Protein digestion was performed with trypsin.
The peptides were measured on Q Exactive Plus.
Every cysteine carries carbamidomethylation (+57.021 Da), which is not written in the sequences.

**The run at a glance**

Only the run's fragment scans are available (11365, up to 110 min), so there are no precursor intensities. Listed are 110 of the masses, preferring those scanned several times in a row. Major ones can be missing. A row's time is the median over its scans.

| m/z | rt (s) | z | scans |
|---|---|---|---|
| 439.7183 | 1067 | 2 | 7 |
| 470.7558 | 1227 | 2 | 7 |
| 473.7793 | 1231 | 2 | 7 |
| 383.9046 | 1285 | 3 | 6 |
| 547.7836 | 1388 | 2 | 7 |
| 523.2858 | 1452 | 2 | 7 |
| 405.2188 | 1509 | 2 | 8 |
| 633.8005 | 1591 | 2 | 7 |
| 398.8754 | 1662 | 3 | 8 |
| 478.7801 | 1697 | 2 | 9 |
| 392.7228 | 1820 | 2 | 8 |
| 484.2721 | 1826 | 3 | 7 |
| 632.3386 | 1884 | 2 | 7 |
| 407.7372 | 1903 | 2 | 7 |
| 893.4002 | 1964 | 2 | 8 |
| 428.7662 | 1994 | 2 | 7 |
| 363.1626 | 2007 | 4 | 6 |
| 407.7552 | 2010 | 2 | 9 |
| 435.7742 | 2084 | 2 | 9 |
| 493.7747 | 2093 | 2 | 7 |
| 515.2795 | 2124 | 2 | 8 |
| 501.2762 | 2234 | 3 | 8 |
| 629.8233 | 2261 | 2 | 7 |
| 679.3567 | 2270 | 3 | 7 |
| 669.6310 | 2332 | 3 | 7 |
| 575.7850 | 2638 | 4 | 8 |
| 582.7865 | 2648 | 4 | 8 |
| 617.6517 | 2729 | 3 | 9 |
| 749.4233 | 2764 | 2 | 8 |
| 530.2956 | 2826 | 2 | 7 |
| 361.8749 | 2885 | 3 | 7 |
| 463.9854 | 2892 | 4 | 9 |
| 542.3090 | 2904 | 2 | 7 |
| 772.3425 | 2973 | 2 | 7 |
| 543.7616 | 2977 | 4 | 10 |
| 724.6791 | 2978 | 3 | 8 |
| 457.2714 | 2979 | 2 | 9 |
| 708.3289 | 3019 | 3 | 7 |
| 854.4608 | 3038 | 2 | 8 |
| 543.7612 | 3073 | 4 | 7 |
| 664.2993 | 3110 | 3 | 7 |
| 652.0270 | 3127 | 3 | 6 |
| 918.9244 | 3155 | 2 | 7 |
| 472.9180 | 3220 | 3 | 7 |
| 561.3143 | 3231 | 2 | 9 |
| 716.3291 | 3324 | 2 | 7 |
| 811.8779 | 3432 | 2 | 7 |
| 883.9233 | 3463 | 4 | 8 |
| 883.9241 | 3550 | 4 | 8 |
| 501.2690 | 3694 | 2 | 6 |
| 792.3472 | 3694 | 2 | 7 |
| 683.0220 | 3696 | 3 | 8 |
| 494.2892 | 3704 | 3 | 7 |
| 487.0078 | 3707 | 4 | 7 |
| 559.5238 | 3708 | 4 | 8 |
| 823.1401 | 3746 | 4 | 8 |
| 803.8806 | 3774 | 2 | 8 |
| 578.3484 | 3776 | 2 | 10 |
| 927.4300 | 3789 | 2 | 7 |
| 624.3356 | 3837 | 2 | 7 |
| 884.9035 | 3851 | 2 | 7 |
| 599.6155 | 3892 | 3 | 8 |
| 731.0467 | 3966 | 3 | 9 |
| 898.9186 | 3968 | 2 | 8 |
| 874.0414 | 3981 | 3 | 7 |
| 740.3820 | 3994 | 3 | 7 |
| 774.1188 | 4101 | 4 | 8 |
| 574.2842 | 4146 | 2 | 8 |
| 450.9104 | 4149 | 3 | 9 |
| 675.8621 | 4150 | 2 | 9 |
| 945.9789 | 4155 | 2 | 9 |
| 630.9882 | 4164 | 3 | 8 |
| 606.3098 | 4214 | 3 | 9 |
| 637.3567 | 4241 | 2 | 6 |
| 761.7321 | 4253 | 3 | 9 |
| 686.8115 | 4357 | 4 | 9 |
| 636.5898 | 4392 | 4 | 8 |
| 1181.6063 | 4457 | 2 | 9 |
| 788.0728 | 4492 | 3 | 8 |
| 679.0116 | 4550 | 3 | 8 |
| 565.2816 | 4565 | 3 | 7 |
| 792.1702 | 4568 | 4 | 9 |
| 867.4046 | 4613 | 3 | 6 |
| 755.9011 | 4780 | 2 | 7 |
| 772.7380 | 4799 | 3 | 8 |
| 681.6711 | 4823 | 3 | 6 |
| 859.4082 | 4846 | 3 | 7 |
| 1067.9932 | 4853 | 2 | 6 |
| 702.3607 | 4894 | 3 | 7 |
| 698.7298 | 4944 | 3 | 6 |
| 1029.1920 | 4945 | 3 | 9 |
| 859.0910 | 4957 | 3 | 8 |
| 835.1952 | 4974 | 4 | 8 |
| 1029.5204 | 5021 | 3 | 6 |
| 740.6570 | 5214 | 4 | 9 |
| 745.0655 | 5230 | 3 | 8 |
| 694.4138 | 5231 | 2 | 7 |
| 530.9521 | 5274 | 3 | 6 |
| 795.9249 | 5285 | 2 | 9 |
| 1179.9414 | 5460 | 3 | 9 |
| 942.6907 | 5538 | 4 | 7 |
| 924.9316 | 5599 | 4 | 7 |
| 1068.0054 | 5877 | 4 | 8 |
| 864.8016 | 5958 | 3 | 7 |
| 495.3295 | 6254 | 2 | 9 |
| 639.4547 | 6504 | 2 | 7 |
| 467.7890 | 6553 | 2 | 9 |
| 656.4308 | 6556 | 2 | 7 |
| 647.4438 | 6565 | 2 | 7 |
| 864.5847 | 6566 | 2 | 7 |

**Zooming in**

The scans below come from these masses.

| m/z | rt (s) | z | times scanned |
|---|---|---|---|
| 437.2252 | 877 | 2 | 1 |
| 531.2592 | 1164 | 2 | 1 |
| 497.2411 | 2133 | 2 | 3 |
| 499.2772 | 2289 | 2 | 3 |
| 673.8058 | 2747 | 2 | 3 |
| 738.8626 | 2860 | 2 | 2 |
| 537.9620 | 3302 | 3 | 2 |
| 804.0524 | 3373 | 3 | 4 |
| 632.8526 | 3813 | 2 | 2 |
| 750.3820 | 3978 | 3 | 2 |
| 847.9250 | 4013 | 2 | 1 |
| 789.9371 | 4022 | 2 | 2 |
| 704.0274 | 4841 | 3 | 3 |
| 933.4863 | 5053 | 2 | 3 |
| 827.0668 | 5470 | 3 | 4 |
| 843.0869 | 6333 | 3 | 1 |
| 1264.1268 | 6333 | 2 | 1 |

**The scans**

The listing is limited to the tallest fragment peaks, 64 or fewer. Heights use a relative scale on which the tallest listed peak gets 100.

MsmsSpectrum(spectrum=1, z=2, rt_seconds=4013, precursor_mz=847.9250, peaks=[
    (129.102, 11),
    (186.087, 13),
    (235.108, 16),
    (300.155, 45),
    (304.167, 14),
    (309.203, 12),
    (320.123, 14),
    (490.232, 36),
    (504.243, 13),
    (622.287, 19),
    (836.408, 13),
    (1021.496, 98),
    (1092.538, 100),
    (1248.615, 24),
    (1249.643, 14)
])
Peaks accounted for: 622.287 = y5; 836.408 = y7; 1021.496 = y9; 1092.538 = y10; 1248.615 = y12; 300.155 = b3; 504.243 = b5; 129.102 = y1-H2O; 490.232 = y4-NH3; 186.087 = GQ internal; 304.167 = FGV internal; 320.123 = DFG internal
Possible sequences:
1) LADFGVAGQLTDQMTK, 90%

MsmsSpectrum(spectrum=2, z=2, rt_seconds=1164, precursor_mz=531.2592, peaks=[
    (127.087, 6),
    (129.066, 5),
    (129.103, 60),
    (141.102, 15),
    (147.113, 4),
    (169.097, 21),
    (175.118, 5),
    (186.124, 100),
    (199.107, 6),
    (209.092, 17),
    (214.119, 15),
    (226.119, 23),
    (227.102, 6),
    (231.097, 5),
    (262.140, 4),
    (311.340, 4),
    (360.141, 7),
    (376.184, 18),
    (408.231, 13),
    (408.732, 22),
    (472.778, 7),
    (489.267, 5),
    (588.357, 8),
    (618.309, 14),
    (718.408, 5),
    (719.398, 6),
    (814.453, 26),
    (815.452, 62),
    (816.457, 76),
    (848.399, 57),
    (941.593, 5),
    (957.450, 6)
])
Peaks accounted for: 147.113 = y1; 262.140 = y2; 376.184 = y3; 489.267 = y4; 618.309 = y5; 848.399 = y7; 214.119 = b2; 129.103 = y1-H2O; 186.124 = a2; 360.141 = TEE internal
Possible sequences:
1) NVTEEINDK, 95%

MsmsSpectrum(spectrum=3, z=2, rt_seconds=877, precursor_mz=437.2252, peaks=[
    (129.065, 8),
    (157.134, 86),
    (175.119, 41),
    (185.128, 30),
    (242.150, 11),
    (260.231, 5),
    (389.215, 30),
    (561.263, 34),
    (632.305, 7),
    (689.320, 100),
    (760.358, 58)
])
Peaks accounted for: 175.119 = y1; 389.215 = y3; 561.263 = y5; 632.305 = y6; 689.320 = y7; 760.358 = y8; 185.128 = b2; 242.150 = b3; 157.134 = a2; 129.065 = AG internal
Possible sequences:
1) LAGAGDVDR, 99%

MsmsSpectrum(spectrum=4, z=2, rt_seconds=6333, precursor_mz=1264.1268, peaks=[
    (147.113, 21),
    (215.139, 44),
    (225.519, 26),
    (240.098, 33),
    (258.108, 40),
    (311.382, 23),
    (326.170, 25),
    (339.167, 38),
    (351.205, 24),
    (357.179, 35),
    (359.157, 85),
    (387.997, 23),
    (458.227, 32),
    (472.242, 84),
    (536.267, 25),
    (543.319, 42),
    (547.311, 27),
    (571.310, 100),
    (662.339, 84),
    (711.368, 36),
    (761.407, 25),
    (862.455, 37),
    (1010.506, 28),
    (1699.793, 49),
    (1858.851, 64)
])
Peaks accounted for: 147.113 = y1; 547.311 = y5; 662.339 = y6; 761.407 = y7; 862.455 = y8; 215.139 = b2; 472.242 = b4; 571.310 = b5; 326.170 = b3-H2O; 543.319 = a5; 240.098 = EQ-H2O internal; 258.108 = EQ internal; 339.167 = EQV-H2O internal; 357.179 = EQV internal; 359.157 = TEQ internal; 458.227 = TEQV internal
Possible sequences:
1) LTEQVVSAGFDEFLETVDADTLK, 90%

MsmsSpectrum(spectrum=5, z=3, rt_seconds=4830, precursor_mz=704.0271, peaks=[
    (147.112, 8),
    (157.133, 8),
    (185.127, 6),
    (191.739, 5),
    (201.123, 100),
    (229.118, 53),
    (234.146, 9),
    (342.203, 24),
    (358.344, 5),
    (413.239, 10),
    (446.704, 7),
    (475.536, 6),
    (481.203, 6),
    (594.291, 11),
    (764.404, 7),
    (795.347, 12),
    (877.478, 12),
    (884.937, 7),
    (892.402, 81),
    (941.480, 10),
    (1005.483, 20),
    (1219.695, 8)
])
Peaks accounted for: 147.112 = y1; 234.146 = y2; 795.347 = y8; 892.402 = y9; 446.704 = y9++; 1005.483 = y10; 884.937 = y17++; 941.480 = y18++; 229.118 = b2; 342.203 = b3; 413.239 = b4; 201.123 = a2; 157.133 = LA-CO internal; 185.127 = LA internal; 481.203 = LDDH internal
Possible sequences:
1) DILAVLDDHLIPSSSNGESK, 90%

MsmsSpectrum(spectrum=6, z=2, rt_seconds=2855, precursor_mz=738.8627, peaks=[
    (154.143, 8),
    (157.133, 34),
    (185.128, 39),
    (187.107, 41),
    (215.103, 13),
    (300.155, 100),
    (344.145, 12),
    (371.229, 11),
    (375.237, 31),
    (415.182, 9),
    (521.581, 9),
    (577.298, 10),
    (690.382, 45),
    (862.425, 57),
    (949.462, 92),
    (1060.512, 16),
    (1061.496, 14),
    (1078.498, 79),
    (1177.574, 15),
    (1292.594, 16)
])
Peaks accounted for: 375.237 = y3; 577.298 = y5; 690.382 = y6; 862.425 = y8; 949.462 = y9; 1078.498 = y10; 1177.574 = y11; 1292.594 = y12; 185.128 = b2; 300.155 = b3; 157.133 = a2; 187.107 = DV-CO internal; 215.103 = DV internal; 344.145 = DVE internal; 415.182 = ADVE internal
Possible sequences:
1) LADVESGDLSDSIR, 99%

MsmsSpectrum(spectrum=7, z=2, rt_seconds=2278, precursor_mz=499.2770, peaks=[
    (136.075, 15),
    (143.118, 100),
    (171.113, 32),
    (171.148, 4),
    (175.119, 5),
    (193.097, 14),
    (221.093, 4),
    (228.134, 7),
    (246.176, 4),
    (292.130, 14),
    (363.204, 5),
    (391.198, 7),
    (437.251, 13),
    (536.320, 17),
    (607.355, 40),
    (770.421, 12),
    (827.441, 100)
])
Peaks accounted for: 175.119 = y1; 437.251 = y3; 536.320 = y4; 607.355 = y5; 770.421 = y6; 827.441 = y7; 171.113 = b2; 228.134 = b3; 391.198 = b4; 143.118 = a2; 363.204 = a4; 193.097 = GY-CO internal; 221.093 = GY internal; 292.130 = GYA internal; 136.075 = imm Y
Possible sequences:
1) AVGYAVVYR, 99%

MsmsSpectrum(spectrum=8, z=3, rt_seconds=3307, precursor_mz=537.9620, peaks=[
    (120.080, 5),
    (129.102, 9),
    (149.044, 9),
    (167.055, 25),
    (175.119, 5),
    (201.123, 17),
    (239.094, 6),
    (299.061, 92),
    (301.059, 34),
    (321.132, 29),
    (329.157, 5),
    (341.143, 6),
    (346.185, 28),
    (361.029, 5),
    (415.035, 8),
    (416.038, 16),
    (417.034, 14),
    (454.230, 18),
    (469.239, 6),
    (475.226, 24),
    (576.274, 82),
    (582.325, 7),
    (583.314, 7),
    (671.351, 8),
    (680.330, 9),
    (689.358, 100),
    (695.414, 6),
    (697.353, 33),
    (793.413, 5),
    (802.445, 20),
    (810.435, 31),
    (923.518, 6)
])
Peaks accounted for: 175.119 = y1; 346.185 = y3; 475.226 = y4; 576.274 = y5; 689.358 = y6; 802.445 = y7; 583.314 = b5; 697.353 = b6; 810.435 = b7; 923.518 = b8; 329.157 = y3-NH3; 671.351 = y6-H2O; 680.330 = b6-NH3; 793.413 = b7-NH3; 201.123 = a2; 454.230 = PENL internal; 469.239 = KPEN internal
Possible sequences:
1) DIKPENLLLTENGR, 99%

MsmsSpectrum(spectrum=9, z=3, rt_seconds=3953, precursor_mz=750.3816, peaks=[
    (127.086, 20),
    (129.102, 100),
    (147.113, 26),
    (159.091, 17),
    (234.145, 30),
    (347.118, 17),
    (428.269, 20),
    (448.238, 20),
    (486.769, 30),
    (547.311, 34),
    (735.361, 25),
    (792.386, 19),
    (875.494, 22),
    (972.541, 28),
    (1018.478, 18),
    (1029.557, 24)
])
Peaks accounted for: 147.113 = y1; 234.145 = y2; 448.238 = y4; 547.311 = y5; 875.494 = y8; 972.541 = y9; 486.769 = y9++; 1029.557 = y10; 428.269 = b3; 735.361 = b5; 792.386 = b6; 1018.478 = b8; 129.102 = y1-H2O; 347.118 = WC internal; 159.091 = imm W
Possible sequences:
1) KIWCFGPETTGPNTLVDVSK, 99%

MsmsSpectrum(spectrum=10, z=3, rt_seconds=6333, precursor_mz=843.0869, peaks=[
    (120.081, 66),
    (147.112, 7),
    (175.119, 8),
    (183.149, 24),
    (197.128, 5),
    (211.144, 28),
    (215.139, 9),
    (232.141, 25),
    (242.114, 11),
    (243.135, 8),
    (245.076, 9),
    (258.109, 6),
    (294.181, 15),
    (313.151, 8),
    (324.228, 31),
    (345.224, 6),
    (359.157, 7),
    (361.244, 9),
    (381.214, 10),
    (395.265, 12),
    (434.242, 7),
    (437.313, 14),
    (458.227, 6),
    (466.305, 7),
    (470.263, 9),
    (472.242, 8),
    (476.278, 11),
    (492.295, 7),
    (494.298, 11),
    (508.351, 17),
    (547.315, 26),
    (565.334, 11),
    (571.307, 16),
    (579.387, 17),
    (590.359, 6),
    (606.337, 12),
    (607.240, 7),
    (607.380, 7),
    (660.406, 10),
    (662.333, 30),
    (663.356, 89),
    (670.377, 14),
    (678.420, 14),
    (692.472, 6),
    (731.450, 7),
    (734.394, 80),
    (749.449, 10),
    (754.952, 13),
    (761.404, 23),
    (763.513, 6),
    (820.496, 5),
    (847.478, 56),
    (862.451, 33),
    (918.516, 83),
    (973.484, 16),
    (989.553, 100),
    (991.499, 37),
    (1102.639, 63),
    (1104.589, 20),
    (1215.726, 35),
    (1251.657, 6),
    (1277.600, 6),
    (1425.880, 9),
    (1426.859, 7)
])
The same neutral mass as scan 4, at another charge and at about the same time. The peaks in common include that scan's b2, b4, b5, y1, y5, y6, y7 and y8.
Peaks accounted for: 147.112 = y1; 361.244 = y3; 476.278 = y4; 547.315 = y5; 662.333 = y6; 761.404 = y7; 862.451 = y8; 991.499 = y9; 1104.589 = y10; 1251.657 = y11; 215.139 = b2; 472.242 = b4; 571.307 = b5; 670.377 = b6; 973.484 = y9-H2O; 197.128 = b2-H2O; 359.157 = TEQ internal; 458.227 = TEQV internal; 120.081 = imm F
Possible sequences:
1) LTEQVVSAGFDEFLETVDADTLK, 99%

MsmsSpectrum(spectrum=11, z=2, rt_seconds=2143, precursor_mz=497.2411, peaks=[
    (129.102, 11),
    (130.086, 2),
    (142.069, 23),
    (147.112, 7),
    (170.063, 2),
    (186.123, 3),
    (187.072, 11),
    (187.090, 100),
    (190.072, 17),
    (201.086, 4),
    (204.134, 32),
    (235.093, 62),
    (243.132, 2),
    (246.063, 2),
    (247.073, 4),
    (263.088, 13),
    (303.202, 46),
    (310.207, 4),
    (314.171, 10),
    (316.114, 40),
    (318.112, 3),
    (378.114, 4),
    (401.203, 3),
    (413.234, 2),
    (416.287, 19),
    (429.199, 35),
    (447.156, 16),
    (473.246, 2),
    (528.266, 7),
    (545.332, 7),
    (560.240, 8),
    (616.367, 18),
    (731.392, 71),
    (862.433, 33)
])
Peaks accounted for: 147.112 = y1; 204.134 = y2; 303.202 = y3; 416.287 = y4; 545.332 = y5; 616.367 = y6; 731.392 = y7; 862.433 = y8; 263.088 = b2; 378.114 = b3; 129.102 = y1-H2O; 130.086 = y1-NH3; 186.123 = y2-H2O; 235.093 = a2; 187.072 = DA internal; 201.086 = AE internal; 243.132 = EI internal; 247.073 = MD internal; 314.171 = AEI internal; 316.114 = DAE internal; 318.112 = MDA internal; 429.199 = DAEI internal; 447.156 = MDAE internal
Possible sequences:
1) MMDAEIVGK, 99%

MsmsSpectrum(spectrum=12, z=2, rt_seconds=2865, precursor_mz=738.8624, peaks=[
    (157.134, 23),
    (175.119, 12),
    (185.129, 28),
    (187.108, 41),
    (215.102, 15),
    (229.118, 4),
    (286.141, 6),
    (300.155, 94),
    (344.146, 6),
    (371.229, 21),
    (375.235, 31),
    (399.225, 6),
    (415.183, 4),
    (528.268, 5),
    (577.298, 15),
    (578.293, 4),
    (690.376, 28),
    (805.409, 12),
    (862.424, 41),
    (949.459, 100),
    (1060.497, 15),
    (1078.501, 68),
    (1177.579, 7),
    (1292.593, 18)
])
The same precursor as scan 6 and at about the same time. The peaks in common include that scan's y3, y5, y6, y8, y9, y10, y11 and y12.
Peaks accounted for: 175.119 = y1; 375.235 = y3; 577.298 = y5; 690.376 = y6; 805.409 = y7; 862.424 = y8; 949.459 = y9; 1078.501 = y10; 1177.579 = y11; 1292.593 = y12; 185.129 = b2; 300.155 = b3; 399.225 = b4; 528.268 = b5; 1060.497 = y10-H2O; 157.134 = a2; 371.229 = a4; 187.108 = DV-CO internal; 215.102 = DV internal; 229.118 = VE internal; 286.141 = ADV internal; 344.146 = DVE internal; 415.183 = ADVE internal
Possible sequences:
1) LADVESGDLSDSIR, 99%

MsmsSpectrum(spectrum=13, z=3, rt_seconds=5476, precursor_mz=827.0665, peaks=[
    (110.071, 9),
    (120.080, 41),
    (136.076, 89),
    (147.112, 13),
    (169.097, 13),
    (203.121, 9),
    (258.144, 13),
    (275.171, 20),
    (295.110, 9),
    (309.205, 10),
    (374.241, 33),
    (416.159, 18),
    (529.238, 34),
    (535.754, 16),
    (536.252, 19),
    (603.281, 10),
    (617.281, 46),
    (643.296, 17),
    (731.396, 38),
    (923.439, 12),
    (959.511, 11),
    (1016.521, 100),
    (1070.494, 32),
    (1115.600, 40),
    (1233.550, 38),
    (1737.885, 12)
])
Peaks accounted for: 147.112 = y1; 275.171 = y2; 374.241 = y3; 731.396 = y6; 959.511 = y8; 1016.521 = y9; 1115.600 = y10; 416.159 = b3; 529.238 = b4; 923.439 = b8; 1070.494 = b9; 535.754 = b9++; 1233.550 = b10; 617.281 = b10++; 258.144 = y2-NH3; 169.097 = PA internal; 295.110 = YM internal; 110.071 = imm H; 120.080 = imm F; 136.076 = imm Y; 536.252 = b9++ isotope
Possible sequences:
1) YDHLPEPAFYMVGDIEEVVQK, 99%

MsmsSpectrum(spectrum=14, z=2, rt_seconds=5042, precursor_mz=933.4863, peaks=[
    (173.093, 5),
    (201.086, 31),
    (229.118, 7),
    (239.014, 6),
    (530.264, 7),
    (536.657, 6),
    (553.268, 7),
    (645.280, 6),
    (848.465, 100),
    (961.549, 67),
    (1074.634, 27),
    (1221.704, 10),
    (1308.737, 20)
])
Peaks accounted for: 848.465 = y7; 961.549 = y8; 1074.634 = y9; 1221.704 = y10; 1308.737 = y11; 201.086 = b2; 645.280 = b6; 173.093 = a2; 229.118 = LD internal
Possible sequences:
1) AELDESFILPVVNYTR, 90%

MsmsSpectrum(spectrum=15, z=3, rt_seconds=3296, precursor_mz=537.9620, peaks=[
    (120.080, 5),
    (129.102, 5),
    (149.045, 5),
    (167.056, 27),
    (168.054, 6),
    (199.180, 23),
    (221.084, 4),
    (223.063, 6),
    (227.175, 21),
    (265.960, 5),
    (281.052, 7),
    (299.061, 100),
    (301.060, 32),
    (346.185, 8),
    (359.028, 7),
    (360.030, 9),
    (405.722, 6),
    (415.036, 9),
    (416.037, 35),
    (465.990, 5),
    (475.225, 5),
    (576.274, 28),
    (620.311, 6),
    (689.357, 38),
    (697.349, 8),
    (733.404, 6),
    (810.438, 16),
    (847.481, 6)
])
The same precursor as scan 8 and at about the same time. Shared peaks include scan 8's b6, b7, y3, y4, y5 and y6.
Peaks accounted for: 346.185 = y3; 475.225 = y4; 576.274 = y5; 689.357 = y6; 697.349 = b6; 810.438 = b7; 405.722 = b7++
Possible sequences:
1) DIKPENLLLTENGR, 90%

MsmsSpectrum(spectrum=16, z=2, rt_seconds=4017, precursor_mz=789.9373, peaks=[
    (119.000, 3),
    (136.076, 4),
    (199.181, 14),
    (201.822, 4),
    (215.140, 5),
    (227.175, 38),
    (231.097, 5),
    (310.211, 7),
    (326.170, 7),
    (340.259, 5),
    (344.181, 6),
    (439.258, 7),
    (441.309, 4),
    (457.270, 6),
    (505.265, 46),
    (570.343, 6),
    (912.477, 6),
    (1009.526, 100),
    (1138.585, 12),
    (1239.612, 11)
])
Peaks accounted for: 912.477 = y8; 505.265 = y9++; 1138.585 = y10; 1239.612 = y11; 227.175 = b2; 340.259 = b3; 441.309 = b4; 570.343 = b5; 1009.526 = b9; 199.181 = a2; 215.140 = LT internal; 231.097 = TE internal; 326.170 = LTE-H2O internal; 344.181 = LTE internal
Possible sequences:
1) ILLTEPPMNPLANR, 90%

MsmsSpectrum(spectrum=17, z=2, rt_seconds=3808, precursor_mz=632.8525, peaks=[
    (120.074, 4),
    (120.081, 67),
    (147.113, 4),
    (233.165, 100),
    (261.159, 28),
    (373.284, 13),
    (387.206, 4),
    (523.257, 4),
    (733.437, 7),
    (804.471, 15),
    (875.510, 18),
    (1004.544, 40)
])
Peaks accounted for: 147.113 = y1; 373.284 = y3; 733.437 = y6; 804.471 = y7; 875.510 = y8; 1004.544 = y9; 261.159 = b2; 233.165 = a2; 387.206 = CIL internal; 120.081 = imm F
Possible sequences:
1) FIEAASCILLK, 99%

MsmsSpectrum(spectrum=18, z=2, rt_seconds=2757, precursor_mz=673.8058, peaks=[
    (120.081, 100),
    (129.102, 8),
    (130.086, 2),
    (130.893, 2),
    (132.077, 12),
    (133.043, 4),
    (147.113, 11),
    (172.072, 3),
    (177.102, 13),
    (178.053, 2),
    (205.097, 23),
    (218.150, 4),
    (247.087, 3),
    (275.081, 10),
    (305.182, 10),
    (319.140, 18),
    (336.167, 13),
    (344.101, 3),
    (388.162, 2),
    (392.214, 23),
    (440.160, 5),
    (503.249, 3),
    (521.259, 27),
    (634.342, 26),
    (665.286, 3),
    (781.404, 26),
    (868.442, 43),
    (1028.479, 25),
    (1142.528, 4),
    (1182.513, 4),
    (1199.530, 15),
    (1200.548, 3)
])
Peaks accounted for: 147.113 = y1; 218.150 = y2; 305.182 = y3; 392.214 = y4; 521.259 = y5; 634.342 = y6; 781.404 = y7; 868.442 = y8; 1028.479 = y9; 1142.528 = y10; 1199.530 = y11; 205.097 = b2; 319.140 = b3; 129.102 = y1-H2O; 130.086 = y1-NH3; 503.249 = y5-H2O; 1182.513 = y11-NH3; 177.102 = a2; 665.286 = prec-NH3++; 172.072 = GN internal; 247.087 = NC-CO internal; 275.081 = NC internal; 120.081 = imm F; 133.043 = imm C(cam)
Possible sequences:
1) FGNCSFLESSAK, 99%

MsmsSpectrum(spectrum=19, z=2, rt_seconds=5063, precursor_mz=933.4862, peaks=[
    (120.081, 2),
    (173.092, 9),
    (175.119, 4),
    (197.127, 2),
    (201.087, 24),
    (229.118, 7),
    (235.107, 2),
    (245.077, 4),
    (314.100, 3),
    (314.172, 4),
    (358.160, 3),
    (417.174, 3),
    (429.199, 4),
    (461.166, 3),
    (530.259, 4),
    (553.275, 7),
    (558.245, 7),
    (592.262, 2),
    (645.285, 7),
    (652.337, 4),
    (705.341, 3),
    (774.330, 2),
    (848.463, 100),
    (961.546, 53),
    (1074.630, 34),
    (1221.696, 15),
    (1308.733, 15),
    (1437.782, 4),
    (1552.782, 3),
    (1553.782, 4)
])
The same precursor as scan 14 and at about the same time. Shared peaks include scan 14's b2, b6, y7, y8, y9, y10 and y11.
Peaks accounted for: 175.119 = y1; 553.275 = y4; 652.337 = y5; 848.463 = y7; 961.546 = y8; 1074.630 = y9; 1221.696 = y10; 1308.733 = y11; 1437.782 = y12; 1552.782 = y13; 201.087 = b2; 314.172 = b3; 429.199 = b4; 558.245 = b5; 645.285 = b6; 774.330 = b7-H2O; 173.092 = a2; 197.127 = PV internal; 229.118 = LD internal; 235.107 = SF internal; 245.077 = DE internal; 358.160 = ELD internal; 120.081 = imm F; 1553.782 = y13 isotope
Possible sequences:
1) AELDESFILPVVNYTR, 99%

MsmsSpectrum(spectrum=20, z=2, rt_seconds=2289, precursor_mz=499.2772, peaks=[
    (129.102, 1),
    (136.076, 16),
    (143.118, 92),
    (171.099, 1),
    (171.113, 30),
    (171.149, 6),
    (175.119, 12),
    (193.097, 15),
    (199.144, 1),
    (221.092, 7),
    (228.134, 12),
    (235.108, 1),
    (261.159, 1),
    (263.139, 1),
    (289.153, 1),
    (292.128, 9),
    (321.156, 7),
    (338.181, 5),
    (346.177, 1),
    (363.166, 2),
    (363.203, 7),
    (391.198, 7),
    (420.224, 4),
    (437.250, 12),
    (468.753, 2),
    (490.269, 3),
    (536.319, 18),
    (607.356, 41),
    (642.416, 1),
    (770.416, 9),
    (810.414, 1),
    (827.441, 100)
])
The same precursor as scan 7 and at about the same time. The peaks in common include scan 7's b3, b4, y1, y3, y4, y5, y6 and y7.
Peaks accounted for: 175.119 = y1; 338.181 = y2; 437.250 = y3; 536.319 = y4; 607.356 = y5; 770.416 = y6; 827.441 = y7; 171.113 = b2; 228.134 = b3; 391.198 = b4; 321.156 = y2-NH3; 420.224 = y3-NH3; 810.414 = y7-NH3; 143.118 = a2; 363.203 = a4; 490.269 = prec-H2O++; 171.149 = VV-CO internal; 193.097 = GY-CO internal; 199.144 = VV internal; 221.092 = GY internal; 235.108 = YA internal; 263.139 = VY internal; 292.128 = GYA internal; 136.076 = imm Y
Possible sequences:
1) AVGYAVVYR, 99%

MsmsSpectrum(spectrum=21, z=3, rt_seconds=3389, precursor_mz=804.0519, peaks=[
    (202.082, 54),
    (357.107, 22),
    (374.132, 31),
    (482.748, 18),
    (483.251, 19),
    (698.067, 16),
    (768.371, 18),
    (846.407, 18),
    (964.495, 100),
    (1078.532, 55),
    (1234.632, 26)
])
Peaks accounted for: 768.371 = y7; 964.495 = y9; 482.748 = y9++; 1078.532 = y10; 1234.632 = y12; 202.082 = b2; 374.132 = b4; 357.107 = b4-NH3; 483.251 = y9++ isotope
Possible sequences:
1) SNGDITMDTQLGVNPVIDNHGGR, 90%

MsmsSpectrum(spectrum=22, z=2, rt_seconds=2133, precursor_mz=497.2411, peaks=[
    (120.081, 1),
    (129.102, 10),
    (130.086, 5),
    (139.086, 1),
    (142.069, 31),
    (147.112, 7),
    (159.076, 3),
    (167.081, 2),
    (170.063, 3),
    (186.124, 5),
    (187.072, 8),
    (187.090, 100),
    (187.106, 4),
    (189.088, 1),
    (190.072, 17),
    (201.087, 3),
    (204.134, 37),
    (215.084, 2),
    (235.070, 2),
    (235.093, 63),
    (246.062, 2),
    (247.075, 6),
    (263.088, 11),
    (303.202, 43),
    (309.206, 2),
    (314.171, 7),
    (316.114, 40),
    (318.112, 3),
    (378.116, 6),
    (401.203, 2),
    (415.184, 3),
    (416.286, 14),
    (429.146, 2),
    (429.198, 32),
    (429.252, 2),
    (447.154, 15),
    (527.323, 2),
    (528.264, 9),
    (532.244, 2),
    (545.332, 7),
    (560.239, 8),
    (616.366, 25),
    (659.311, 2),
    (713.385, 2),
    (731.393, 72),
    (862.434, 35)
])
Same precursor as scan 11 and at about the same time. The peaks in common include scan 11's y1, y2, y3, y4, y5, y6, y7 and y8.
Peaks accounted for: 147.112 = y1; 204.134 = y2; 303.202 = y3; 416.286 = y4; 545.332 = y5; 616.366 = y6; 731.393 = y7; 862.434 = y8; 263.088 = b2; 378.116 = b3; 129.102 = y1-H2O; 130.086 = y1-NH3; 186.124 = y2-H2O; 187.106 = y2-NH3; 527.323 = y5-H2O; 713.385 = y7-H2O; 235.093 = a2; 159.076 = DA-CO internal; 187.072 = DA internal; 201.087 = AE internal; 247.075 = MD internal; 314.171 = AEI internal; 316.114 = DAE internal; 318.112 = MDA internal; 429.198 = DAEI internal; 447.154 = MDAE internal
Possible sequences:
1) MMDAEIVGK, 99%

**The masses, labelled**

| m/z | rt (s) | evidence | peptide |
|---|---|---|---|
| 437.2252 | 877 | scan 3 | LAGAGDVDR |
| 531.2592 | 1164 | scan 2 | NVTEEINDK |
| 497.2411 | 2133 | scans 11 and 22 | MMDAEIVGK |
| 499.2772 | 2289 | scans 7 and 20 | AVGYAVVYR |
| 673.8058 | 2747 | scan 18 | FGNCSFLESSAK |
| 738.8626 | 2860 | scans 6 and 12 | LADVESGDLSDSIR |
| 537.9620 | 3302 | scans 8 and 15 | DIKPENLLLTENGR |
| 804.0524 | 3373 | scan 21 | SNGDITMDTQLGVNPVIDNHGGR |
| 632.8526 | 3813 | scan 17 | FIEAASCILLK |
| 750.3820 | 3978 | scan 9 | KIWCFGPETTGPNTLVDVSK |
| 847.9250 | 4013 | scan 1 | LADFGVAGQLTDQMTK |
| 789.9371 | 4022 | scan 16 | ILLTEPPMNPLANR |
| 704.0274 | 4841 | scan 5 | DILAVLDDHLIPSSSNGESK |
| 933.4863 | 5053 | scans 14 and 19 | AELDESFILPVVNYTR |
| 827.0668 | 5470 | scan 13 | YDHLPEPAFYMVGDIEEVVQK |
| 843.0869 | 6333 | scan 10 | LTEQVVSAGFDEFLETVDADTLK |
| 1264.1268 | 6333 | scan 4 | LTEQVVSAGFDEFLETVDADTLK |